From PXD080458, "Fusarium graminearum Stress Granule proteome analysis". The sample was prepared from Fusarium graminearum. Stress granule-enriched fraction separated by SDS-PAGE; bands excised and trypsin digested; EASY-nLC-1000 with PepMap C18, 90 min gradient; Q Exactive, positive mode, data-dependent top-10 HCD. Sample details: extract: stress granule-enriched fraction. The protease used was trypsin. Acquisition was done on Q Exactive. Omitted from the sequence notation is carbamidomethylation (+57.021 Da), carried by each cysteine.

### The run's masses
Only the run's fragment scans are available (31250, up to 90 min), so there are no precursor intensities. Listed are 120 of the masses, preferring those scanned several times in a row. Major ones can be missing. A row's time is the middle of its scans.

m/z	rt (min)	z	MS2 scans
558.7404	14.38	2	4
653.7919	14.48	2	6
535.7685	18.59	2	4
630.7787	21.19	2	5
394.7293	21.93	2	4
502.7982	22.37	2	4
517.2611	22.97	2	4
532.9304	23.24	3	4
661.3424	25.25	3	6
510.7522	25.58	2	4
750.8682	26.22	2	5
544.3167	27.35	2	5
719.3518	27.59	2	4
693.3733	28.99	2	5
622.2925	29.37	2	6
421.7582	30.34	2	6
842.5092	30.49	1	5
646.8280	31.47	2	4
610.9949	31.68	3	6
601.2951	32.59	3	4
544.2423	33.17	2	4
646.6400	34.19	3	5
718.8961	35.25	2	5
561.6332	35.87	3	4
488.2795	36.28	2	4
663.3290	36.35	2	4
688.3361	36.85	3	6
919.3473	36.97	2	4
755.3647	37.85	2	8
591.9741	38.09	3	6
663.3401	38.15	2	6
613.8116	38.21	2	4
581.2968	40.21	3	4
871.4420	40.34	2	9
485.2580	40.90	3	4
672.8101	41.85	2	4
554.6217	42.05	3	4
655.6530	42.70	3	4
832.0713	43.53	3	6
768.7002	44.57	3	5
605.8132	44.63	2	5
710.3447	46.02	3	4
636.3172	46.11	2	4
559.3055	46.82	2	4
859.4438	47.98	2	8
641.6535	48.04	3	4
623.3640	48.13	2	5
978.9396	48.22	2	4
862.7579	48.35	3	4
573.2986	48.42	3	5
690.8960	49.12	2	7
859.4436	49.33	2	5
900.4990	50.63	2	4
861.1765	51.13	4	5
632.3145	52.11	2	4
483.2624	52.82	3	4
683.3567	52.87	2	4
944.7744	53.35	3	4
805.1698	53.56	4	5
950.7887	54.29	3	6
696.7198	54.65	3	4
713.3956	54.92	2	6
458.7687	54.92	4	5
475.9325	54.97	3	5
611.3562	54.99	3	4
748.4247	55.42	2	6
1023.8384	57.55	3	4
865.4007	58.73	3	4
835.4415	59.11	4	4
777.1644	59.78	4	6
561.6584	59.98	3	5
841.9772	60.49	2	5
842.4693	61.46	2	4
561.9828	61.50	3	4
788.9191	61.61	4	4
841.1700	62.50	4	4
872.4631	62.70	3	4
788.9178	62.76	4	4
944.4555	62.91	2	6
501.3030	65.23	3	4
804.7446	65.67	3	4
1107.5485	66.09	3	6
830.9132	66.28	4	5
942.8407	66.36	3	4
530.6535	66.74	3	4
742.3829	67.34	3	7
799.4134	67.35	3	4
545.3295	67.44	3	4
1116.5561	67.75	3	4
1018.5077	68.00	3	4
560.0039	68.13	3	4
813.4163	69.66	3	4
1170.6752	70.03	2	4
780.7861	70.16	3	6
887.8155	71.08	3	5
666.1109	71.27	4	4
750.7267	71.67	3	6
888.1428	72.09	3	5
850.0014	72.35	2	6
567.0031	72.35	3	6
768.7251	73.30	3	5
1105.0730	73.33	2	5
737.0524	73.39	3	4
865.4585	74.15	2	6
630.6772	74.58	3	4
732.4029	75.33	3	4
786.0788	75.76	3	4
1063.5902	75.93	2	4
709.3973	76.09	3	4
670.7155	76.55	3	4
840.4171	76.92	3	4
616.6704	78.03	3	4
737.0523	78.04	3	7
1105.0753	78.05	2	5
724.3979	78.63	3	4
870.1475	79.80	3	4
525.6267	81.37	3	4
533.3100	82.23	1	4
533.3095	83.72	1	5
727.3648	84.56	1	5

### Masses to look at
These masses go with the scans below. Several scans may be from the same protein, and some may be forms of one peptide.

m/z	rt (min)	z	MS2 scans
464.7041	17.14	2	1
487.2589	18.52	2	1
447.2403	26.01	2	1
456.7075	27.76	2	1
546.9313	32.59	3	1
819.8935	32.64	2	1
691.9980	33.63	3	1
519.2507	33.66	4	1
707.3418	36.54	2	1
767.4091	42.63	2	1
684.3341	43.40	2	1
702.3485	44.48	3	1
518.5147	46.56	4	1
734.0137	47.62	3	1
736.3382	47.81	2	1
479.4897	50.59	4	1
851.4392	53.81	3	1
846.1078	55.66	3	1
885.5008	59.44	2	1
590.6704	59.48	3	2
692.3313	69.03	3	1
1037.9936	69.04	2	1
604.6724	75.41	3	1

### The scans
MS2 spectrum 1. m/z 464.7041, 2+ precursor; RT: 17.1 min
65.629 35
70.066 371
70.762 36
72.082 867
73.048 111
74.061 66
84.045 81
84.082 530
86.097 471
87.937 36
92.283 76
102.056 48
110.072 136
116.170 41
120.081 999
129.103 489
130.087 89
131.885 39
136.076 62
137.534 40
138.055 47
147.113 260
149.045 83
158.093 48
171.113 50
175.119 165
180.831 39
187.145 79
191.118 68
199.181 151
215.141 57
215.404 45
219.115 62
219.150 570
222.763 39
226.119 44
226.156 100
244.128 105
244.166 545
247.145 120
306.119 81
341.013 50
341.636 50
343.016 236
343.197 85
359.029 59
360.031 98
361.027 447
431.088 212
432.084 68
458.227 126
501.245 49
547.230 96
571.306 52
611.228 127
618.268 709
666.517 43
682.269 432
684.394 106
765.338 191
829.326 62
Proposed sequence: VFAM(ox)CER
How sure: 95%
Runners-up: none
Protein: Uncharacterized protein (FUG_LOCUS542114, A0A4U9F9U9, Gibberella zeae)
Peak identities: {"72.082": "imm V", "84.045": "imm E-H2O", "102.056": "imm E", "120.081": "imm F", "158.093": "y1-NH3", "175.119": "y1", "219.150": "a2", "247.145": "b2", "306.119": "y4(2+)", "341.636": "y5(2+)", "547.230": "y4-CH4SO", "611.228": "y4", "618.268": "y5-CH4SO", "682.269": "y5", "765.338": "y6-CH4SO", "829.326": "y6"}

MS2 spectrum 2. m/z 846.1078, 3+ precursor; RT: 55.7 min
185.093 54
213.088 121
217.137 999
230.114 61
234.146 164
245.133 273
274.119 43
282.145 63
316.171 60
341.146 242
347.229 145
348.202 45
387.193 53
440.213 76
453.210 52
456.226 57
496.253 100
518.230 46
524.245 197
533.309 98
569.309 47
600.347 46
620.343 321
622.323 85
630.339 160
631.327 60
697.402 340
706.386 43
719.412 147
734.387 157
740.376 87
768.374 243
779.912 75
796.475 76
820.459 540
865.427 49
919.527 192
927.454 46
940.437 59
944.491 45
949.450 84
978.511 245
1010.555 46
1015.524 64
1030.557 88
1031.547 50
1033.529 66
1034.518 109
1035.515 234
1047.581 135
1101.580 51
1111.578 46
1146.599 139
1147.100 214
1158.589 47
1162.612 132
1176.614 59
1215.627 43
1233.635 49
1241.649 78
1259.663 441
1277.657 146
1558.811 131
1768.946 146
Proposed sequence: MIASDIHPLPTTPDQVTVSWLSK
How sure: 99%
Runners-up: none
Protein: a variant or close relative of Uncharacterized protein (FUG_LOCUS542114, A0A4U9F9U9, Gibberella zeae)
Peak identities: {"185.093": "int. PD-CO", "213.088": "int. PD", "217.137": "a2", "234.146": "y2", "245.133": "b2", "274.119": "int. SW", "316.171": "b3", "341.146": "int. PDQ", "347.229": "y3", "348.202": "int. IHP", "440.213": "int. PDQV", "453.210": "int. SDIH", "518.230": "b5", "533.309": "y4", "620.343": "y5", "630.339": "y11(2+)", "719.412": "y6", "740.376": "a7", "768.374": "b7", "779.912": "y14(2+)", "820.459": "y7", "865.427": "b8", "919.527": "y8", "978.511": "b9", "1030.557": "y9-NH3", "1047.581": "y9", "1146.599": "y21(2+)", "1147.100": "y21(2+) iso1", "1158.589": "b11-H2O", "1162.612": "y10", "1176.614": "b11", "1241.649": "y11-H2O", "1259.663": "y11", "1277.657": "b12", "1558.811": "y14", "1768.946": "y16"}

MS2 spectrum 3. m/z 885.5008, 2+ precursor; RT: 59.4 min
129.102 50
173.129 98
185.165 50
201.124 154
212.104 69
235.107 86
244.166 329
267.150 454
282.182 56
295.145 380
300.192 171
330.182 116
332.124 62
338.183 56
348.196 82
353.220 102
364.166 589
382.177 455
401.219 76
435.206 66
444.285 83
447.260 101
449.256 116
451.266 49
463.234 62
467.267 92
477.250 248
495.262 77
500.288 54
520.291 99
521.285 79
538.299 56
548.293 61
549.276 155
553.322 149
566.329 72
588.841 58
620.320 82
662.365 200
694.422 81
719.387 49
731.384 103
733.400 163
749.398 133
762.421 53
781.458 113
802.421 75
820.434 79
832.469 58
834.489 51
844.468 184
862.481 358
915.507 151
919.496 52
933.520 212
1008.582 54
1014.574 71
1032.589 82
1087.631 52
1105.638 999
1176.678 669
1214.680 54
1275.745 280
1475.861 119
Proposed sequence: FFSLVAPNLSHISLPK
How sure: 99%
Runners-up: none
Protein: Uncharacterized protein (FUG_LOCUS542114, A0A4U9F9U9, Gibberella zeae)
Peak identities: {"129.102": "y1-H2O", "173.129": "int. SL-CO", "201.124": "int. SL", "212.104": "int. PN", "235.107": "int. FS", "244.166": "y2", "267.150": "a2", "282.182": "int. SLV-H2O", "295.145": "b2", "300.192": "int. SLV", "330.182": "int. FSL-H2O", "338.183": "int. LSH", "348.196": "int. FSL", "364.166": "b3-H2O", "382.177": "b3", "444.285": "y4", "447.260": "int. FSLV", "451.266": "int. LSHI", "467.267": "a4", "477.250": "b4-H2O", "495.262": "b4", "549.276": "int. PNLSH", "553.322": "y10(2+)", "588.841": "y11(2+)", "662.365": "int. PNLSHI", "694.422": "y6", "762.421": "b7", "781.458": "y7", "1008.582": "y9", "1087.631": "y10-H2O", "1105.638": "y10", "1176.678": "y11", "1275.745": "y12", "1475.861": "y14"}

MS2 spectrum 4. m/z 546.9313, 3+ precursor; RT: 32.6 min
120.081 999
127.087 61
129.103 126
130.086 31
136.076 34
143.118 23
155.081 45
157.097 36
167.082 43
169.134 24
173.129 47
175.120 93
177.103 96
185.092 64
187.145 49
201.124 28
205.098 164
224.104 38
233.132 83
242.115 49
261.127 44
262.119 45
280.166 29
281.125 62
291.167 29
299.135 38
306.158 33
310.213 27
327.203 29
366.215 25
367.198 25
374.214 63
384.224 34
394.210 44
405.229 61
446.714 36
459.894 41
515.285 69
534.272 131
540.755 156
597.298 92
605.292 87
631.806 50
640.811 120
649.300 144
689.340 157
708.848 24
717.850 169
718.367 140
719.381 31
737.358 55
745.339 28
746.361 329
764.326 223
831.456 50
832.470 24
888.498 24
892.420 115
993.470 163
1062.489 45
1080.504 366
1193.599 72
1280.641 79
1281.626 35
Proposed sequence: FGGPSLSTKDDEVMR
How sure: 99%
Runners-up: none
Protein: Uncharacterized protein (FUG_LOCUS542114, A0A4U9F9U9, Gibberella zeae)
Peak identities: {"120.081": "imm F", "127.087": "int. GP-CO", "155.081": "int. GP", "157.097": "int. PS-CO", "167.082": "int. PS-H2O", "173.129": "int. SL-CO", "175.120": "y1", "177.103": "a2", "185.092": "int. PS", "201.124": "int. SL", "205.098": "b2", "224.104": "int. GPS-H2O", "242.115": "int. GPS", "262.119": "b3", "299.135": "int. GGPS", "306.158": "y2", "405.229": "y3", "446.714": "y7(2+)", "459.894": "y12(3+)", "534.272": "y4", "540.755": "y9(2+)", "597.298": "y10(2+)", "631.806": "y11-H2O(2+)", "640.811": "y11(2+)", "649.300": "y5", "689.340": "y12(2+)", "708.848": "y13-H2O(2+)", "717.850": "y13(2+)", "737.358": "y14-H2O(2+)", "746.361": "y14(2+)", "764.326": "y6", "892.420": "y7", "993.470": "y8", "1062.489": "y9-H2O", "1080.504": "y9"}

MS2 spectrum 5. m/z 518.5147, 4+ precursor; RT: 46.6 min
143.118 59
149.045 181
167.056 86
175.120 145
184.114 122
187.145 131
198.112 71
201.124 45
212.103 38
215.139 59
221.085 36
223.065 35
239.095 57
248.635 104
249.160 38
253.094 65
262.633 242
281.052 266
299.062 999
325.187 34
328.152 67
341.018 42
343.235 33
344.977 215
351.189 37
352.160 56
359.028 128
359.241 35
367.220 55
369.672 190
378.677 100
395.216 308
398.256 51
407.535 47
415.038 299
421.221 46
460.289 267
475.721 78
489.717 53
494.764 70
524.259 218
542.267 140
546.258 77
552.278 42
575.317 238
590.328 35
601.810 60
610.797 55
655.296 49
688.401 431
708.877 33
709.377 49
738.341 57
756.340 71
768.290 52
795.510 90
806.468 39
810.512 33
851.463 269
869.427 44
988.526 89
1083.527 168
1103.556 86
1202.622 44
Proposed sequence: RTHEMTIVDHYLDTLAR
How sure: 99%
Runners-up: none
Protein: Uncharacterized protein (FUG_LOCUS542114, A0A4U9F9U9, Gibberella zeae)
Peak identities: {"175.120": "y1", "187.145": "int. TI-CO", "198.112": "b3(2+)", "215.139": "int. TI", "253.094": "int. DH", "262.633": "b4(2+)", "328.152": "b5(2+)", "352.160": "int. VDH", "359.241": "y3", "367.220": "a3", "369.672": "b6-H2O(2+)", "378.677": "b6(2+)", "395.216": "b3", "407.535": "b10(3+)", "460.289": "y4", "494.764": "y8(2+)", "524.259": "b4", "542.267": "b9(2+)", "552.278": "y9(2+)", "575.317": "y5", "601.810": "y10(2+)", "610.797": "b10(2+)", "655.296": "b5", "688.401": "y6", "708.877": "y12(2+)", "709.377": "y12(2+) iso1", "738.341": "b6-H2O", "756.340": "b6", "851.463": "y7", "869.427": "b7", "988.526": "y8", "1083.527": "b9", "1103.556": "y9", "1202.622": "y10"}

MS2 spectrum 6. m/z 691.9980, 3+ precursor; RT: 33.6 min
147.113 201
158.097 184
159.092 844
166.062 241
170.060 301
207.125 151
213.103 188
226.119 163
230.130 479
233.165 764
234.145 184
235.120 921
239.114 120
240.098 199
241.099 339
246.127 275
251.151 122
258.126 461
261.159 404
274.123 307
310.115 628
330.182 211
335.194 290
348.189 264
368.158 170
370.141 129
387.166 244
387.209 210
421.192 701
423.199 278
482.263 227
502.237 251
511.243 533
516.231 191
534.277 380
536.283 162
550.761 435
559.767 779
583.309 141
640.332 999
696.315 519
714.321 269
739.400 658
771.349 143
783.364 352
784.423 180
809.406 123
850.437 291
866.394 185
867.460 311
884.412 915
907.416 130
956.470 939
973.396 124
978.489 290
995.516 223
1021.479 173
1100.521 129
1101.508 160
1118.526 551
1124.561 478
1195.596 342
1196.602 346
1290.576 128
Proposed sequence: FICLIHGDPHTGNTYSNK
How sure: 99%
Runners-up: none
Protein: Uncharacterized protein (FUG_LOCUS542114, A0A4U9F9U9, Gibberella zeae)
Peak identities: {"147.113": "y1", "207.125": "int. PH-CO", "233.165": "a2", "235.120": "int. PH", "239.114": "int. HT", "246.127": "int. IC-CO", "251.151": "int. IH", "261.159": "b2", "274.123": "int. IC", "310.115": "int. HGD", "330.182": "y3-H2O", "348.189": "y3", "387.209": "int. ICL", "421.192": "b3", "423.199": "int. IHGD", "502.237": "y9-H2O(2+)", "534.277": "b4", "550.761": "y10-H2O(2+)", "559.767": "y10(2+)", "714.321": "y13(2+)", "783.364": "y7", "784.423": "b6", "884.412": "y8", "907.416": "b16(2+)", "956.470": "b8", "1021.479": "y9", "1100.521": "y10-H2O", "1101.508": "y10-NH3", "1118.526": "y10", "1290.576": "y12"}
Probably mixed in: WAEQQVGTFTSK (2+), giving y2 234.145, b2 258.126, y3 335.194, b3 387.166, y4 482.263, y5 583.309, y6 640.332, y7 739.400, y8 867.460, y9 995.516, y10 1124.561, y11 1195.596

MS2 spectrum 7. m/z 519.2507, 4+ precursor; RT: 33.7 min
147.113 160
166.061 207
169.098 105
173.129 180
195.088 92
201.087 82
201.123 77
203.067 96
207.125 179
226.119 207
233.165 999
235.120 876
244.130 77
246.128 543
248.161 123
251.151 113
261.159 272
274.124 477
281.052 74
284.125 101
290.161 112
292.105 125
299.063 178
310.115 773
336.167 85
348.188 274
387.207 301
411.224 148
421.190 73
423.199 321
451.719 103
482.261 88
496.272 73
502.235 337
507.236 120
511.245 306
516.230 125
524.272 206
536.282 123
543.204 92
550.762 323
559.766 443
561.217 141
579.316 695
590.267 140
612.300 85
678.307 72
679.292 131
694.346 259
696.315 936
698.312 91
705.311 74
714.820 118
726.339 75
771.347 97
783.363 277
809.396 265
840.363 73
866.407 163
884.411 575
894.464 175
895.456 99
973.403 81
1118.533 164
Same neutral mass as scan 6, in a different charge state and at about the same time. Recurring here: scan 6's b2, b3, y1, y3, y7, y8, y10 and y10(2+).
Proposed sequence: FICLIHGDPHTGNTYSNK
How sure: 99%
Runners-up: none
Protein: Uncharacterized protein (FUG_LOCUS542114, A0A4U9F9U9, Gibberella zeae)
Peak identities: {"147.113": "y1", "233.165": "a2", "244.130": "y2-NH3", "261.159": "b2", "310.115": "int. HGD", "336.167": "int. PHT", "348.188": "y3", "387.207": "int. ICL", "421.190": "b3", "423.199": "int. IHGD", "502.235": "y9-H2O(2+)", "511.245": "y4", "550.762": "y10-H2O(2+)", "559.766": "y10(2+)", "612.300": "y5", "705.311": "y13-H2O(2+)", "726.339": "y6", "783.363": "y7", "866.407": "y8-H2O", "884.411": "y8", "1118.533": "y10"}
Probably mixed in: SDAESAVSIDPAYTK (3+), giving b2 203.067, y2 248.161, y3 411.224, y4 482.261, b6 561.217, y5 579.316

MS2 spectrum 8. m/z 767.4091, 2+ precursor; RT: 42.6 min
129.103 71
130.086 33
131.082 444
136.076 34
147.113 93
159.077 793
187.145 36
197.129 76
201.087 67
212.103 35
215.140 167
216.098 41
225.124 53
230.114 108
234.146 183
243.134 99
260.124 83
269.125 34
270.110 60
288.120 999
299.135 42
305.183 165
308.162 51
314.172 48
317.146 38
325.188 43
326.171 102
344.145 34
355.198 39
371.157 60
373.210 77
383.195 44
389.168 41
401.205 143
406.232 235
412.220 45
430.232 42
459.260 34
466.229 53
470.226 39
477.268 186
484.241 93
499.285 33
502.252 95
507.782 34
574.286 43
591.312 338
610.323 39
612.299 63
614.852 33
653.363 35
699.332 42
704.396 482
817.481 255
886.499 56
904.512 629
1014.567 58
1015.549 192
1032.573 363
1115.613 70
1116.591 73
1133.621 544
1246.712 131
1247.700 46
Proposed sequence: SAELTQSILNATASK
How sure: 99%
Runners-up: none
Protein: Uncharacterized protein (FUG_LOCUS542114, A0A4U9F9U9, Gibberella zeae)
Peak identities: {"129.103": "y1-H2O", "130.086": "y1-NH3", "131.082": "a2", "147.113": "y1", "159.077": "b2", "187.145": "int. LT-CO", "197.129": "int. LT-H2O", "201.087": "int. AE", "212.103": "int. TQ-H2O", "215.140": "int. LT", "216.098": "int. QS", "225.124": "int. EL-H2O", "230.114": "int. TQ", "234.146": "y2", "243.134": "int. EL", "260.124": "a3", "270.110": "b3-H2O", "288.120": "b3", "299.135": "int. TQS-H2O", "305.183": "y3", "314.172": "int. AEL", "317.146": "int. TQS", "373.210": "a4", "383.195": "b4-H2O", "401.205": "b4", "406.232": "y4", "430.232": "int. LTQS", "459.260": "y5-H2O", "477.268": "y5", "484.241": "b5-H2O", "502.252": "b5", "507.782": "y10-H2O(2+)", "574.286": "y6-NH3", "591.312": "y6", "612.299": "b6-H2O", "614.852": "y12-H2O(2+)", "699.332": "b7-H2O", "704.396": "y7", "817.481": "y8", "886.499": "y9-H2O", "904.512": "y9", "1014.567": "y10-H2O", "1015.549": "y10-NH3", "1032.573": "y10", "1115.613": "y11-H2O", "1116.591": "y11-NH3", "1133.621": "y11", "1246.712": "y12"}

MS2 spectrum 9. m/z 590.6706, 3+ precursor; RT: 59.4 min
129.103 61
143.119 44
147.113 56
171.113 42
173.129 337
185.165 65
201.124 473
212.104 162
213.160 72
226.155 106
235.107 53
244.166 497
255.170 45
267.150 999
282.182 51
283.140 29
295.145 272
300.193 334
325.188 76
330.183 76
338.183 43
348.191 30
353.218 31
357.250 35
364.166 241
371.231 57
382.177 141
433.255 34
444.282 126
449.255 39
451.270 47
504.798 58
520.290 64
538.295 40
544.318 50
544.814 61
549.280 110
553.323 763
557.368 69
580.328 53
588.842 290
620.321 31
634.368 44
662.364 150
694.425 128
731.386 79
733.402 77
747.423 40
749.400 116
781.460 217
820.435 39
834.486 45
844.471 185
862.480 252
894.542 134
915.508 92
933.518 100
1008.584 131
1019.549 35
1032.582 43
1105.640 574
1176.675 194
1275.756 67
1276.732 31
Same neutral mass as scan 3, at another charge and at about the same time. The peaks in common include scan 3's y6, y7, y9, y10, y10(2+), y11, y11(2+) and y12.
Proposed sequence: FFSLVAPNLSHISLPK
How sure: 99%
Runners-up: none
Protein: Uncharacterized protein (FUG_LOCUS542114, A0A4U9F9U9, Gibberella zeae)
Peak identities: {"129.103": "y1-H2O", "143.119": "int. VA-CO", "147.113": "y1", "171.113": "int. VA", "173.129": "int. SL-CO", "185.165": "int. LV-CO", "201.124": "int. SL", "212.104": "int. PN", "213.160": "int. LV", "226.155": "y2-H2O", "235.107": "int. FS", "244.166": "y2", "267.150": "a2", "282.182": "int. SLV-H2O", "283.140": "int. APN", "295.145": "b2", "300.193": "int. SLV", "325.188": "int. PNL", "330.183": "int. FSL-H2O", "338.183": "int. LSH", "348.191": "int. FSL", "357.250": "y3", "364.166": "b3-H2O", "371.231": "int. SLVA", "382.177": "b3", "444.282": "y4", "451.270": "int. LSHI", "504.798": "y9(2+)", "544.318": "y10-H2O(2+)", "544.814": "y10-NH3(2+)", "549.280": "int. PNLSH", "553.323": "y10(2+)", "557.368": "y5", "580.328": "y11-NH3(2+)", "588.842": "y11(2+)", "662.364": "int. PNLSHI", "694.425": "y6", "781.460": "y7", "894.542": "y8", "1008.584": "y9", "1105.640": "y10", "1176.675": "y11", "1275.756": "y12"}

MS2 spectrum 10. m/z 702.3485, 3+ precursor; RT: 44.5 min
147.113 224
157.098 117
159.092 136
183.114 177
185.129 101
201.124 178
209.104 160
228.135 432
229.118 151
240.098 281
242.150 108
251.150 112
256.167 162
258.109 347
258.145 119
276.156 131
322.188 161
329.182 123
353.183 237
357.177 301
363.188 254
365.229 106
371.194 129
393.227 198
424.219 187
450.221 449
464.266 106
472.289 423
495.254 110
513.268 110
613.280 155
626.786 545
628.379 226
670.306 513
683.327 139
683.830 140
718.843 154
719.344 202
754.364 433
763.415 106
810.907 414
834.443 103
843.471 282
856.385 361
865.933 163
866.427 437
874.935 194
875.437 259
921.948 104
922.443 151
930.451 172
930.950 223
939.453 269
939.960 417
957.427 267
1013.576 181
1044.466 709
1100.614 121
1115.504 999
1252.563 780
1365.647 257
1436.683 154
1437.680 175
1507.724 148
Proposed sequence: AGVEQLAALHASTWGYSSEK
How sure: 99%
Runners-up: none
Protein: Uncharacterized protein (FUG_LOCUS542114, A0A4U9F9U9, Gibberella zeae)
Peak identities: {"147.113": "y1", "157.098": "int. GV", "159.092": "imm W", "185.129": "int. LA", "201.124": "int. VE-CO", "209.104": "int. HA", "228.135": "b3", "229.118": "int. VE", "240.098": "int. EQ-H2O", "242.150": "int. QL", "251.150": "int. LH", "256.167": "int. LAA", "258.109": "int. EQ", "258.145": "y2-H2O", "276.156": "y2", "322.188": "int. ALH", "329.182": "a4", "353.183": "int. EQL-H2O", "357.177": "b4", "363.188": "y3", "371.194": "int. EQL", "393.227": "int. AALH", "450.221": "y4", "613.280": "y5", "626.786": "y11(2+)", "670.306": "y6", "683.327": "y12(2+)", "683.830": "y12(2+) iso1", "718.843": "y13(2+)", "719.344": "y13(2+) iso1", "754.364": "y14(2+)", "810.907": "y15(2+)", "856.385": "y7", "865.933": "y16-H2O(2+)", "866.427": "y16-NH3(2+)", "874.935": "y16(2+)", "875.437": "y16(2+) iso1", "930.451": "y17-H2O(2+)", "930.950": "y17-NH3(2+)", "939.453": "y17(2+)", "939.960": "y17(2+) iso1", "957.427": "y8", "1044.466": "y9", "1115.504": "y10", "1252.563": "y11", "1365.647": "y12", "1436.683": "y13", "1437.680": "y13 iso1", "1507.724": "y14"}

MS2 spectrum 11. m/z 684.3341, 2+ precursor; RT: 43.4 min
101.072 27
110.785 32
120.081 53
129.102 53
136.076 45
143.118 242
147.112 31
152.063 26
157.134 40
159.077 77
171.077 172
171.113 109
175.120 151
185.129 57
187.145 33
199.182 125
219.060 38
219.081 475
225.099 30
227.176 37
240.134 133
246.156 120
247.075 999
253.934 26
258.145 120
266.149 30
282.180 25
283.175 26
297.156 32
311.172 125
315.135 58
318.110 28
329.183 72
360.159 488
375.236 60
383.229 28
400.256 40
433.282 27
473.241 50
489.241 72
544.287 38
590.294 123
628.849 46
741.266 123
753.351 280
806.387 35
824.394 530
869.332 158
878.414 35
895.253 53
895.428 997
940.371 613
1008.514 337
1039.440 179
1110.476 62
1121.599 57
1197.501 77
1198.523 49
Proposed sequence: DMLIAAYTNEAR
How sure: 99%
Runners-up: none
Protein: Uncharacterized protein (FUG_LOCUS542114, A0A4U9F9U9, Gibberella zeae)
Peak identities: {"136.076": "imm Y", "157.134": "int. IA-CO", "175.120": "y1", "185.129": "int. IA", "199.182": "int. LI-CO", "219.081": "a2", "227.176": "int. LI", "246.156": "y2", "247.075": "b2", "360.159": "b3", "473.241": "b4", "489.241": "y4", "544.287": "b5", "590.294": "y5", "753.351": "y6", "806.387": "y7-H2O", "824.394": "y7", "895.428": "y8", "1008.514": "y9", "1121.599": "y10"}

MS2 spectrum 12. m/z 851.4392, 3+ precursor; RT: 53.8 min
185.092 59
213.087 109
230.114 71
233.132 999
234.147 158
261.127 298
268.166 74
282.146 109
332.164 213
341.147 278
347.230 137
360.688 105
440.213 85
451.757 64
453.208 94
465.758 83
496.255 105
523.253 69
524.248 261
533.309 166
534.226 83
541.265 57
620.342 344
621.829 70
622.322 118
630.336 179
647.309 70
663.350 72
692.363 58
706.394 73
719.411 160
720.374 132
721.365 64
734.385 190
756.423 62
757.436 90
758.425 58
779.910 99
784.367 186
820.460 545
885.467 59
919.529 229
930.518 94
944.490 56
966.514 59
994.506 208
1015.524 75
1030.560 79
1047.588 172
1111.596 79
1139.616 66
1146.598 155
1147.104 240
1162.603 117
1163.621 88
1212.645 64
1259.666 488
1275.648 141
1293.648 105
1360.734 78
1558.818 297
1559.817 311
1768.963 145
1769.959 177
Compared with scan 2, this peptide measures about 15.99 Da heavier. The peaks in common include scan 2's y9, y10, y11, y11(2+), y14, y14(2+), y16 and y21(2+). Moved by the same mass: that scan's b2 to 261.127, b3 to 332.164, b5 to 534.226, b7 to 784.367, b9 to 994.506.
Proposed sequence: M(ox)IASDIHPLPTTPDQVTVSWLSK
How sure: 99%
Runners-up: none
Protein: a variant or close relative of Uncharacterized protein (FUG_LOCUS542114, A0A4U9F9U9, Gibberella zeae)
Peak identities: {"185.092": "int. PD-CO", "213.087": "int. PD", "233.132": "a2", "234.147": "y2", "261.127": "b2", "268.166": "b3-CH4SO", "332.164": "b3", "341.147": "int. PDQ", "347.230": "y3", "440.213": "int. PDQV", "451.757": "y8-NH3(2+)", "453.208": "int. SDIH", "533.309": "y4", "534.226": "b5", "541.265": "int. PDQVT", "620.342": "y5", "621.829": "y11-NH3(2+)", "630.336": "y11(2+)", "647.309": "b6", "719.411": "y6", "720.374": "b7-CH4SO", "779.910": "y14(2+)", "784.367": "b7", "820.460": "y7", "919.529": "y8", "966.514": "a9", "994.506": "b9", "1030.560": "y9-NH3", "1047.588": "y9", "1146.598": "y21(2+)", "1147.104": "y21(2+) iso1", "1162.603": "y10", "1259.666": "y11", "1275.648": "b12-H2O", "1293.648": "b12", "1558.818": "y14", "1559.817": "y14 iso1", "1768.963": "y16", "1769.959": "y16 iso1"}

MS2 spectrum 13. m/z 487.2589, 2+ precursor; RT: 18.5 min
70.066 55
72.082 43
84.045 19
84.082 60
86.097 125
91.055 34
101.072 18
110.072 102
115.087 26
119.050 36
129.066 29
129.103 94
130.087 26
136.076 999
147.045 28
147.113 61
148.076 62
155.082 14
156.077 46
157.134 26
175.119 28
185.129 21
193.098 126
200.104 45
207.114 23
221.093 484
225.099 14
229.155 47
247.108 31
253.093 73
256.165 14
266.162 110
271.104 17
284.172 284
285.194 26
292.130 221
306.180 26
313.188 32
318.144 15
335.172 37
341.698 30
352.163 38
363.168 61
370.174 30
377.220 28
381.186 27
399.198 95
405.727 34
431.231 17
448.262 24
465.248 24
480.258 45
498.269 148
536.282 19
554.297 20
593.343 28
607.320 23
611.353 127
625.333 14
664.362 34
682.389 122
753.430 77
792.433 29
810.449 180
Proposed sequence: YGAAIVDHK
How sure: 99%
Runners-up: none
Protein: Uncharacterized protein (FUG_LOCUS542114, A0A4U9F9U9, Gibberella zeae)
Peak identities: {"72.082": "imm V", "84.082": "imm K-NH3", "86.097": "imm L/I", "101.072": "int. GA-CO", "110.072": "imm H", "129.066": "int. GA", "129.103": "y1-H2O", "130.087": "y1-NH3", "136.076": "imm Y", "147.113": "y1", "157.134": "int. AI-CO", "185.129": "int. AI", "193.098": "a2", "200.104": "int. GAA", "221.093": "b2", "225.099": "int. DH-CO", "253.093": "int. DH", "256.165": "int. AAI", "266.162": "y2-H2O", "284.172": "y2", "292.130": "b3", "306.180": "y5(2+)", "313.188": "int. GAAI", "335.172": "a4", "341.698": "y6(2+)", "352.163": "int. VDH", "363.168": "b4", "377.220": "y7(2+)", "381.186": "y3-H2O", "399.198": "y3", "405.727": "y8(2+)", "465.248": "int. IVDH", "480.258": "y4-H2O", "498.269": "y4", "593.343": "y5-H2O", "611.353": "y5", "682.389": "y6", "753.430": "y7", "792.433": "y8-H2O", "810.449": "y8"}

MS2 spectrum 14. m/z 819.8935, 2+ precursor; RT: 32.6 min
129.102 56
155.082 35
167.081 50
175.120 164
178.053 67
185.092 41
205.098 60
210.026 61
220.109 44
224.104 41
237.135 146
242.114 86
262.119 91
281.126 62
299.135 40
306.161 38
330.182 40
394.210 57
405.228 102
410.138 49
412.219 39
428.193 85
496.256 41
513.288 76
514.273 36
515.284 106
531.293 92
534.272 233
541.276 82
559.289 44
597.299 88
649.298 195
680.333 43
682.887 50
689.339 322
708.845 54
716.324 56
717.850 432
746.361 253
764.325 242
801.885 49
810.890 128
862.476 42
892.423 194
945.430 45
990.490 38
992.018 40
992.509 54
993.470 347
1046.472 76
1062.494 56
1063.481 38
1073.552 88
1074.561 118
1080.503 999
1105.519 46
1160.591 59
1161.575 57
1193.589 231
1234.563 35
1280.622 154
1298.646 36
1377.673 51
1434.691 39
The same neutral mass as scan 4, at another charge and at about the same time. Shared peaks include scan 4's y6, y7, y8, y9, y10(2+), y12(2+), y13(2+) and y14(2+).
Proposed sequence: FGGPSLSTKDDEVMR
How sure: 99%
Runners-up: none
Protein: Uncharacterized protein (FUG_LOCUS542114, A0A4U9F9U9, Gibberella zeae)
Peak identities: {"155.082": "int. GP", "167.081": "int. PS-H2O", "175.120": "y1", "185.092": "int. PS", "205.098": "b2", "224.104": "int. GPS-H2O", "242.114": "int. GPS", "262.119": "b3", "299.135": "int. GGPS", "306.161": "y2", "405.228": "y3", "428.193": "b5-H2O", "531.293": "a6", "534.272": "y4", "541.276": "b6-H2O", "559.289": "b6", "597.299": "y10(2+)", "649.298": "y5", "680.333": "y12-H2O(2+)", "689.339": "y12(2+)", "708.845": "y13-H2O(2+)", "717.850": "y13(2+)", "746.361": "y14(2+)", "764.325": "y6", "810.890": "prec-H2O(2+)", "892.423": "y7", "990.490": "b10", "993.470": "y8", "1062.494": "y9-H2O", "1063.481": "y9-NH3", "1080.503": "y9", "1105.519": "b11", "1193.589": "y10", "1234.563": "b12", "1280.622": "y11", "1377.673": "y12", "1434.691": "y13"}

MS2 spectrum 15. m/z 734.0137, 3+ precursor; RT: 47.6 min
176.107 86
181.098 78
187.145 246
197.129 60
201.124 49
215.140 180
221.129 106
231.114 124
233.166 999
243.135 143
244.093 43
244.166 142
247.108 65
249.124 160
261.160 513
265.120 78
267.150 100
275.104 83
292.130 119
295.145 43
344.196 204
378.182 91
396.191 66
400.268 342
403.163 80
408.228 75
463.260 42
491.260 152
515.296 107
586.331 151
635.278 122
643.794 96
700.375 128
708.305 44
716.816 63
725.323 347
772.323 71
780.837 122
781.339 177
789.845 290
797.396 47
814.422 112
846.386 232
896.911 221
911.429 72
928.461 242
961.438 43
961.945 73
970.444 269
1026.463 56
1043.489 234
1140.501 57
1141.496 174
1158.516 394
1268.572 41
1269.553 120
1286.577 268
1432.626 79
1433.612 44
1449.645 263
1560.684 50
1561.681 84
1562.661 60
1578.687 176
Proposed sequence: LFFTIEYQDDNNNADRPK
How sure: 99%
Runners-up: none
Protein: Uncharacterized protein (FUG_LOCUS542114, A0A4U9F9U9, Gibberella zeae)
Peak identities: {"187.145": "int. TI-CO", "197.129": "int. TI-H2O", "215.140": "int. TI", "221.129": "int. FT-CO", "231.114": "int. FT-H2O", "233.166": "a2", "243.135": "int. IE", "244.093": "int. QD", "244.166": "y2", "249.124": "int. FT", "261.160": "b2", "267.150": "int. FF-CO", "292.130": "int. YQ", "295.145": "int. FF", "378.182": "int. FFT-H2O", "396.191": "int. FFT", "400.268": "y3", "408.228": "b3", "515.296": "y4", "586.331": "y5", "635.278": "y11-NH3(2+)", "643.794": "y11(2+)", "700.375": "y6", "716.816": "y12-NH3(2+)", "725.323": "y12(2+)", "780.837": "y13-H2O(2+)", "781.339": "y13-NH3(2+)", "789.845": "y13(2+)", "797.396": "y7-NH3", "814.422": "y7", "846.386": "y14(2+)", "896.911": "y15(2+)", "911.429": "y8-NH3", "928.461": "y8", "961.438": "y16-H2O(2+)", "961.945": "y16-H2O(2+) iso1", "970.444": "y16(2+)", "1026.463": "y9-NH3", "1043.489": "y9", "1140.501": "y10-H2O", "1141.496": "y10-NH3", "1158.516": "y10", "1268.572": "y11-H2O", "1269.553": "y11-NH3", "1286.577": "y11", "1449.645": "y12", "1560.684": "y13-H2O", "1561.681": "y13-H2O iso1", "1578.687": "y13"}

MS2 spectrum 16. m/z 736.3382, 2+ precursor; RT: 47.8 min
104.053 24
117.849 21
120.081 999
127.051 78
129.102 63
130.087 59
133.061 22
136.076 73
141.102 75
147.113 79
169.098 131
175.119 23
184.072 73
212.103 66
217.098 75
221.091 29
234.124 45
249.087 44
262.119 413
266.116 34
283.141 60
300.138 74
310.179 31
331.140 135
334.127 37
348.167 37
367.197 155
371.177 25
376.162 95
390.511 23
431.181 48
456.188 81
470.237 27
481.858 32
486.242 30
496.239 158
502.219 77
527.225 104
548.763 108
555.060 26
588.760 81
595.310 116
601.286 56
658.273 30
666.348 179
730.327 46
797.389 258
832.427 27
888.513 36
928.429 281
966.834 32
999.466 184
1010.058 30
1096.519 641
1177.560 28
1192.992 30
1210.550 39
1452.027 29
Proposed sequence: GGFNPAMMAVEGYK
How sure: 99%
Runners-up: none
Protein: Uncharacterized protein (FUG_LOCUS542114, A0A4U9F9U9, Gibberella zeae)
Peak identities: {"104.053": "imm M", "120.081": "imm F", "129.102": "y1-H2O", "130.087": "y1-NH3", "136.076": "imm Y", "141.102": "int. PA-CO", "147.113": "y1", "169.098": "int. PA", "212.103": "int. NP", "221.091": "int. GY", "234.124": "a3", "262.119": "b3", "283.141": "int. NPA", "300.138": "int. PAM", "310.179": "y2", "334.127": "int. AMM", "348.167": "a4", "367.197": "y3", "376.162": "b4", "431.181": "int. PAMM", "456.188": "b5-NH3", "496.239": "y4", "502.219": "int. PAMMA", "527.225": "b6-NH3", "548.763": "y10(2+)", "595.310": "y5", "601.286": "int. PAMMAV", "658.273": "b7-NH3", "666.348": "y6", "797.389": "y7", "928.429": "y8", "999.466": "y9", "1096.519": "y10"}

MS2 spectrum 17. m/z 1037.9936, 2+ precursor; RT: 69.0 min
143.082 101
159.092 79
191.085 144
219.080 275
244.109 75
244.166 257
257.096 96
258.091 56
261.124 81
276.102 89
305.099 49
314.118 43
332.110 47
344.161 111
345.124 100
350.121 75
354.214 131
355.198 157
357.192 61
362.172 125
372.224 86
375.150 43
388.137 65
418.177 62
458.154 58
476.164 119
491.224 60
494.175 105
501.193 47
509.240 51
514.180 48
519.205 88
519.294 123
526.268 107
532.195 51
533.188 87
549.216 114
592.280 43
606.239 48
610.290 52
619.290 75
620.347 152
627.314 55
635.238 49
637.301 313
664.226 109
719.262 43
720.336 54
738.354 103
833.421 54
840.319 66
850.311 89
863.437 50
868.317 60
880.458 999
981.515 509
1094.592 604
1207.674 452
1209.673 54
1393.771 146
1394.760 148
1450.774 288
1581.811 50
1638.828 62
Proposed sequence: SMMSGMGWILTPYTFQPK
How sure: 99%
Runners-up: none
Protein: Uncharacterized protein (FUG_LOCUS542114, A0A4U9F9U9, Gibberella zeae)
Peak identities: {"159.092": "imm W", "191.085": "a2", "219.080": "b2", "244.109": "int. GW", "244.166": "y2", "258.091": "int. MSG-H2O", "261.124": "int. PY", "276.102": "int. MSG", "332.110": "b3-H2O", "344.161": "int. TPY-H2O", "350.121": "b3", "354.214": "y3-H2O", "355.198": "y3-NH3", "357.192": "int. GWI", "362.172": "int. TPY", "372.224": "y3", "375.150": "int. MGW", "476.164": "b5-H2O", "494.175": "b5", "509.240": "int. PYTF", "519.294": "y4", "620.347": "y5", "637.301": "int. PYTFQ", "664.226": "b7-H2O", "840.319": "a8", "850.311": "b8-H2O", "863.437": "y15(2+)", "868.317": "b8", "880.458": "y7", "981.515": "y8", "1094.592": "y9", "1207.674": "y10", "1450.774": "y12", "1581.811": "y13", "1638.828": "y14"}

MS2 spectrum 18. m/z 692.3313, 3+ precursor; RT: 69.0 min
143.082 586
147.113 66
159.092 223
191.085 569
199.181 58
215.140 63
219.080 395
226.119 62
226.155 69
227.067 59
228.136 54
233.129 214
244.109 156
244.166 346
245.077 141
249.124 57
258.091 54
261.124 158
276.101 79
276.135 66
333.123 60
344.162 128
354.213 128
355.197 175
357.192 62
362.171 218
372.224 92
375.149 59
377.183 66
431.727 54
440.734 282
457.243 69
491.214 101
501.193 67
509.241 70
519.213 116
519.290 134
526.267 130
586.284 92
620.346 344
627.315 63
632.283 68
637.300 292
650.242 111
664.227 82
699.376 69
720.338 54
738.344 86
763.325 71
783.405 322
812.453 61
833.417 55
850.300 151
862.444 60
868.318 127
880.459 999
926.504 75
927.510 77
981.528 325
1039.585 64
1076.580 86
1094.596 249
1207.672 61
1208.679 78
Same neutral mass as scan 17, in a different charge state and at about the same time. Recurring here: that scan's b8, y2, y3, y4, y5, y7, y9 and y10.
Proposed sequence: SMMSGMGWILTPYTFQPK
How sure: 99%
Runners-up: none
Protein: Uncharacterized protein (FUG_LOCUS542114, A0A4U9F9U9, Gibberella zeae)
Peak identities: {"147.113": "y1", "159.092": "imm W", "191.085": "a2", "215.140": "int. LT", "219.080": "b2", "226.119": "int. QP", "226.155": "y2-H2O", "233.129": "int. PY-CO", "244.109": "int. GW", "244.166": "y2", "249.124": "int. TF", "258.091": "int. MSG-H2O", "261.124": "int. PY", "276.101": "int. MSG", "276.135": "int. FQ", "333.123": "int. SGMG", "344.162": "int. TPY-H2O", "354.213": "y3-H2O", "355.197": "y3-NH3", "357.192": "int. GWI", "362.171": "int. TPY", "372.224": "y3", "375.149": "int. MGW", "377.183": "int. TFQ", "431.727": "y7-H2O(2+)", "440.734": "y7(2+)", "509.241": "int. PYTF", "519.290": "y4", "620.346": "y5", "637.300": "int. PYTFQ", "664.227": "b7-H2O", "783.405": "y6", "850.300": "b8-H2O", "862.444": "y7-H2O", "868.318": "b8", "880.459": "y7", "1076.580": "y9-H2O", "1094.596": "y9", "1207.672": "y10", "1208.679": "y10 iso1"}

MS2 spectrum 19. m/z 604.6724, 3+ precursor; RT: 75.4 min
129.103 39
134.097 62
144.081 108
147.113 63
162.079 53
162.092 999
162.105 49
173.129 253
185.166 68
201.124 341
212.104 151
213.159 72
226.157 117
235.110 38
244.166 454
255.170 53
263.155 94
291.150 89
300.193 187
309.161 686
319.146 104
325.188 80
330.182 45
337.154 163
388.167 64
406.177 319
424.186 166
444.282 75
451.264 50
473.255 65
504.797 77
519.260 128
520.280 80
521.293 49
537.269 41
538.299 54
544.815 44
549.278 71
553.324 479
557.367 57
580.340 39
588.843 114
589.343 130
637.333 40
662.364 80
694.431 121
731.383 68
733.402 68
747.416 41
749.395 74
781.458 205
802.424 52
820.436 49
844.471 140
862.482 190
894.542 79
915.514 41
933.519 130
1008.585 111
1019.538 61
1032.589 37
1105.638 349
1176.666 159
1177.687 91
Against scan 9, the neutral mass is about 42.01 Da heavier. The peaks in common include that scan's y7, y8, y9, y9(2+), y10, y10(2+), y11 and y11(2+). Shifted by that mass: that scan's b2 to 337.154, b3 to 424.186.
Proposed sequence: (ac)-FFSLVAPNLSHISLPK
How sure: 85%
Runners-up: none
Protein: Uncharacterized protein (FUG_LOCUS542114, A0A4U9F9U9, Gibberella zeae)
Peak identities: {"129.103": "y1-H2O", "147.113": "y1", "162.092": "a1", "173.129": "int. SL-CO", "185.166": "int. LV-CO", "201.124": "int. SL", "212.104": "int. PN", "213.159": "int. LV", "226.157": "y2-H2O", "235.110": "int. FS", "244.166": "y2", "300.193": "int. SLV", "309.161": "a2", "319.146": "b2-H2O", "325.188": "int. PNL", "337.154": "b2", "406.177": "b3-H2O", "424.186": "b3", "444.282": "y4", "451.264": "int. LSHI", "504.797": "y9(2+)", "519.260": "b4-H2O", "537.269": "b4", "544.815": "y10-NH3(2+)", "549.278": "int. PNLSH", "553.324": "y10(2+)", "557.367": "y5", "588.843": "y11(2+)", "589.343": "y11(2+) iso1", "662.364": "int. PNLSHI", "694.431": "y6", "781.458": "y7", "894.542": "y8", "1008.585": "y9", "1105.638": "y10", "1176.666": "y11"}

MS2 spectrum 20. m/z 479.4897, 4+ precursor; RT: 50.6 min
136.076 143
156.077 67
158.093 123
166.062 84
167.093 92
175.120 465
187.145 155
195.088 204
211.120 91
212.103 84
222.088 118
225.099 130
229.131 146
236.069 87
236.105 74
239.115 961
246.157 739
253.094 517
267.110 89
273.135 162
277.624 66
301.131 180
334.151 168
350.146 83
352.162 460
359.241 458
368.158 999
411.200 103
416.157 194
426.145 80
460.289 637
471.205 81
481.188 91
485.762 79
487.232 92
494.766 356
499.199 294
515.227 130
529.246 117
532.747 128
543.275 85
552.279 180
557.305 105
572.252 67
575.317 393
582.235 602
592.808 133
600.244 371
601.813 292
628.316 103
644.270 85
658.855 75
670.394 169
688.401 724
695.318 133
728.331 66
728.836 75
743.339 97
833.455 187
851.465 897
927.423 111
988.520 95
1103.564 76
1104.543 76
Relative to scan 5, the neutral mass is about 156.10 Da lighter. The peaks in common include that scan's y4, y5, y6, y7, y8, y8(2+), y9(2+) and y10(2+). Shifted by that mass: scan 5's b3 to 239.115 (b2 here), b4 to 368.158 (b3 here), b5 to 499.199 (b4 here), b6 to 600.244 (b5 here), b9 to 927.423 (b8 here).
Proposed sequence: THEMTIVDHYLDTLAR
How sure: 99%
Runners-up: none
Protein: Uncharacterized protein (FUG_LOCUS542114, A0A4U9F9U9, Gibberella zeae)
Peak identities: {"136.076": "imm Y", "158.093": "y1-NH3", "175.120": "y1", "211.120": "a2", "225.099": "int. DH-CO", "229.131": "y2-NH3", "239.115": "b2", "246.157": "y2", "253.094": "int. DH", "267.110": "int. HE", "273.135": "int. HY-CO", "301.131": "int. HY", "350.146": "b3-H2O", "352.162": "int. VDH", "359.241": "y3", "368.158": "b3", "416.157": "int. DHY", "460.289": "y4", "471.205": "a4", "481.188": "b4-H2O", "485.762": "y8-H2O(2+)", "494.766": "y8(2+)", "499.199": "b4", "515.227": "int. VDHY", "529.246": "int. DHYL", "532.747": "b9(2+)", "543.275": "y9-H2O(2+)", "552.279": "y9(2+)", "557.305": "y5-H2O", "572.252": "a5", "575.317": "y5", "582.235": "b5-H2O", "592.808": "y10-H2O(2+)", "600.244": "b5", "601.813": "y10(2+)", "670.394": "y6-H2O", "688.401": "y6", "695.318": "b6-H2O", "728.331": "b12(2+)", "728.836": "b12(2+) iso1", "833.455": "y7-H2O", "851.465": "y7", "927.423": "b8", "988.520": "y8"}

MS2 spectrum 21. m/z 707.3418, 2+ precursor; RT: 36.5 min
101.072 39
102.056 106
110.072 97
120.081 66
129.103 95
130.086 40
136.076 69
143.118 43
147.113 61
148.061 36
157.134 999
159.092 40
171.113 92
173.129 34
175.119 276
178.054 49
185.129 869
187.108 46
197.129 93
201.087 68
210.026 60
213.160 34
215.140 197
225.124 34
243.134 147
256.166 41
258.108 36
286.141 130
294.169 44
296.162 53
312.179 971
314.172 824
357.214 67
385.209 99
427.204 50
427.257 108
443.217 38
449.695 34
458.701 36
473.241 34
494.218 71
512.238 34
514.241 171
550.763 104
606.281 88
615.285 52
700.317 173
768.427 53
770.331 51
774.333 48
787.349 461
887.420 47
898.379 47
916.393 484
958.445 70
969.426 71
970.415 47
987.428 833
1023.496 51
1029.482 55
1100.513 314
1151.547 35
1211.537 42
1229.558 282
Proposed sequence: AIEIAESWSDHR
How sure: 99%
Runners-up: none
Protein: Uncharacterized protein (FUG_LOCUS542114, A0A4U9F9U9, Gibberella zeae)
Peak identities: {"102.056": "imm E", "110.072": "imm H", "157.134": "a2", "159.092": "imm W", "175.119": "y1", "185.129": "b2", "201.087": "int. AE", "215.140": "int. IE-CO", "225.124": "int. IE-H2O", "243.134": "int. IE", "294.169": "y2-H2O", "296.162": "b3-H2O", "312.179": "y2", "314.172": "b3", "427.204": "y3", "427.257": "b4", "443.217": "int. EIAE", "449.695": "y7-H2O(2+)", "458.701": "y7(2+)", "494.218": "y8(2+)", "514.241": "y4", "550.763": "y9(2+)", "606.281": "y10-H2O(2+)", "615.285": "y10(2+)", "700.317": "y5", "770.331": "y6-NH3", "787.349": "y6", "898.379": "y7-H2O", "916.393": "y7", "969.426": "y8-H2O", "987.428": "y8", "1100.513": "y9", "1211.537": "y10-H2O", "1229.558": "y10"}

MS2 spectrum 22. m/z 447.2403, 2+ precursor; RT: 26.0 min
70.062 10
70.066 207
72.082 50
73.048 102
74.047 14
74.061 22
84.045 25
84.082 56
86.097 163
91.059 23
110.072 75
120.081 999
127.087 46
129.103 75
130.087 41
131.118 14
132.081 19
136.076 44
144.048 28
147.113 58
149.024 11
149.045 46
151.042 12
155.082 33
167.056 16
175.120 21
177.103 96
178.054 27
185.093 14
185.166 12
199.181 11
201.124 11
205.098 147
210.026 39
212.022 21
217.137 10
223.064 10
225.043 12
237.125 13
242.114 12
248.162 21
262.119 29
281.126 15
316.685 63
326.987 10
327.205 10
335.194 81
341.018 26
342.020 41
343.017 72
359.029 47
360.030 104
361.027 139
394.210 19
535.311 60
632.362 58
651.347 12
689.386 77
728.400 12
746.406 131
Compared with scan 4, the neutral mass is about 745.31 Da lighter. Recurring here: scan 4's b2 and b3. Moved by the same mass, divided by the ion's charge: scan 4's y7 to 147.113 (y1 here), y8 to 248.162 (y2 here), y9 to 335.194 (y3 here), y12(2+) to 316.685 (y6(2+) here).
Proposed sequence: FGGPSLSTK
How sure: 99%
Runners-up: none
Protein: Uncharacterized protein (FUG_LOCUS542114, A0A4U9F9U9, Gibberella zeae)
Peak identities: {"70.066": "imm P", "74.061": "imm T", "84.082": "imm K-NH3", "86.097": "imm L/I", "120.081": "imm F", "127.087": "int. GP-CO", "129.103": "y1-H2O", "130.087": "y1-NH3", "147.113": "y1", "155.082": "int. GP", "177.103": "a2", "185.093": "int. PS", "201.124": "int. SL", "205.098": "b2", "242.114": "int. GPS", "248.162": "y2", "262.119": "b3", "316.685": "y6(2+)", "335.194": "y3", "535.311": "y5", "632.362": "y6", "689.386": "y7", "728.400": "y8-H2O", "746.406": "y8"}

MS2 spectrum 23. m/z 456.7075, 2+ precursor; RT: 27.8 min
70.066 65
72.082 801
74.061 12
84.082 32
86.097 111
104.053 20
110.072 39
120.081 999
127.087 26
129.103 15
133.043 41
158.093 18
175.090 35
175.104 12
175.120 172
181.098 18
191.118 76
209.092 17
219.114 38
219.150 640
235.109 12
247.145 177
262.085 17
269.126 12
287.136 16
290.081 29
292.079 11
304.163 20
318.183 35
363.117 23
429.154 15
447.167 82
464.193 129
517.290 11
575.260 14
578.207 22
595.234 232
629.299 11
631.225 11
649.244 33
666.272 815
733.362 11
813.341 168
Against scan 1, the neutral mass is about 15.99 Da lighter. Shared peaks include scan 1's b2 and y1. Shifted by that mass: that scan's y4 to 595.234, y5 to 666.272, y6 to 813.341.
Proposed sequence: VFAMCER
How sure: 99%
Runners-up: none
Protein: Uncharacterized protein (FUG_LOCUS542114, A0A4U9F9U9, Gibberella zeae)
Peak identities: {"72.082": "imm V", "104.053": "imm M", "120.081": "imm F", "133.043": "imm C(cam)", "158.093": "y1-NH3", "175.120": "y1", "191.118": "int. FA-CO", "219.114": "int. FA", "219.150": "a2", "247.145": "b2", "262.085": "int. CE-CO", "287.136": "y2-NH3", "290.081": "int. CE", "292.079": "int. MC", "304.163": "y2", "318.183": "b3", "363.117": "int. AMC", "447.167": "y3-NH3", "464.193": "y3", "578.207": "y4-NH3", "595.234": "y4", "649.244": "y5-NH3", "666.272": "y5", "813.341": "y6"}

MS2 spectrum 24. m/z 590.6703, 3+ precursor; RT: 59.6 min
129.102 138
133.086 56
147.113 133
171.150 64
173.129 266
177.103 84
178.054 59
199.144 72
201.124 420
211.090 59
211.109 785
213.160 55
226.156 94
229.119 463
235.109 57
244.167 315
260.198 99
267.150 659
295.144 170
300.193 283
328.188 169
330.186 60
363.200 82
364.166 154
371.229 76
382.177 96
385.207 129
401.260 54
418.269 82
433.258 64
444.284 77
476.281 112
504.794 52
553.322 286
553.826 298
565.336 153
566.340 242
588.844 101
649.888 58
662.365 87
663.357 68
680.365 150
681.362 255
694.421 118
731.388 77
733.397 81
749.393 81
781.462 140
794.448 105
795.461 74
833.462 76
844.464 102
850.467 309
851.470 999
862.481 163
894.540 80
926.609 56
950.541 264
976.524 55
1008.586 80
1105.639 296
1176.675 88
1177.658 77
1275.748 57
Same precursor as scan 9 and at about the same time. Shared peaks include scan 9's y8, y9, y9(2+), y10, y10(2+), y11, y11(2+) and y12.
Proposed sequence: FFSLVAPNLSHISLPK
How sure: 99%
Runners-up: none
Protein: Uncharacterized protein (FUG_LOCUS542114, A0A4U9F9U9, Gibberella zeae)
Peak identities: {"129.102": "y1-H2O", "147.113": "y1", "226.156": "y2-H2O", "244.167": "y2", "267.150": "a2", "295.144": "b2", "300.193": "int. SLV", "364.166": "b3-H2O", "371.229": "int. SLVA", "382.177": "b3", "444.284": "y4", "504.794": "y9(2+)", "553.322": "y10(2+)", "553.826": "y10(2+) iso1", "588.844": "y11(2+)", "662.365": "int. PNLSHI", "694.421": "y6", "781.462": "y7", "894.540": "y8", "1008.586": "y9", "1105.639": "y10", "1176.675": "y11", "1275.748": "y12"}

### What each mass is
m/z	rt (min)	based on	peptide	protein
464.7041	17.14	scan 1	VFAM(ox)CER	Uncharacterized protein (A0A4U9F9U9)
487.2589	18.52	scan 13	YGAAIVDHK	Uncharacterized protein (A0A4U9F9U9)
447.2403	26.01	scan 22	FGGPSLSTK	Uncharacterized protein (A0A4U9F9U9)
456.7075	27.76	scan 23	VFAMCER	Uncharacterized protein (A0A4U9F9U9)
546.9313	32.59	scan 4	FGGPSLSTKDDEVMR	Uncharacterized protein (A0A4U9F9U9)
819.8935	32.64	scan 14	FGGPSLSTKDDEVMR	Uncharacterized protein (A0A4U9F9U9)
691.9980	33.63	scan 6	FICLIHGDPHTGNTYSNK	Uncharacterized protein (A0A4U9F9U9)
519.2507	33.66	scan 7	FICLIHGDPHTGNTYSNK	Uncharacterized protein (A0A4U9F9U9)
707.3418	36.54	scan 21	AIEIAESWSDHR	Uncharacterized protein (A0A4U9F9U9)
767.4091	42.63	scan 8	SAELTQSILNATASK	Uncharacterized protein (A0A4U9F9U9)
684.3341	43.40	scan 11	DMLIAAYTNEAR	Uncharacterized protein (A0A4U9F9U9)
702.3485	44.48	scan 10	AGVEQLAALHASTWGYSSEK	Uncharacterized protein (A0A4U9F9U9)
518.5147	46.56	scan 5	RTHEMTIVDHYLDTLAR	Uncharacterized protein (A0A4U9F9U9)
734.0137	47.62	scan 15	LFFTIEYQDDNNNADRPK	Uncharacterized protein (A0A4U9F9U9)
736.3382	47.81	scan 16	GGFNPAMMAVEGYK	Uncharacterized protein (A0A4U9F9U9)
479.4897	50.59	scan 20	THEMTIVDHYLDTLAR	Uncharacterized protein (A0A4U9F9U9)
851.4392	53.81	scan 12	M(ox)IASDIHPLPTTPDQVTVSWLSK	a variant or close relative of Uncharacterized protein (A0A4U9F9U9)
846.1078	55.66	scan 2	MIASDIHPLPTTPDQVTVSWLSK	a variant or close relative of Uncharacterized protein (A0A4U9F9U9)
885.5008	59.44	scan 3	FFSLVAPNLSHISLPK	Uncharacterized protein (A0A4U9F9U9)
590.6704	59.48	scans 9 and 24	FFSLVAPNLSHISLPK	Uncharacterized protein (A0A4U9F9U9)
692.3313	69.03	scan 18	SMMSGMGWILTPYTFQPK	Uncharacterized protein (A0A4U9F9U9)
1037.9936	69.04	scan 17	SMMSGMGWILTPYTFQPK	Uncharacterized protein (A0A4U9F9U9)
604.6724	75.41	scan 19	(ac)-FFSLVAPNLSHISLPK	Uncharacterized protein (A0A4U9F9U9)

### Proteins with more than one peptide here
- Scans 1, 2, 3, 4, 5, 6, 7, 8, 9, 10, 11, 12, 13, 14, 15, 16, 17, 18, 19, 20, 21, 22, 23 and 24: 16 peptides of Uncharacterized protein (FUG_LOCUS542114, A0A4U9F9U9, Gibberella zeae) or of its close relatives.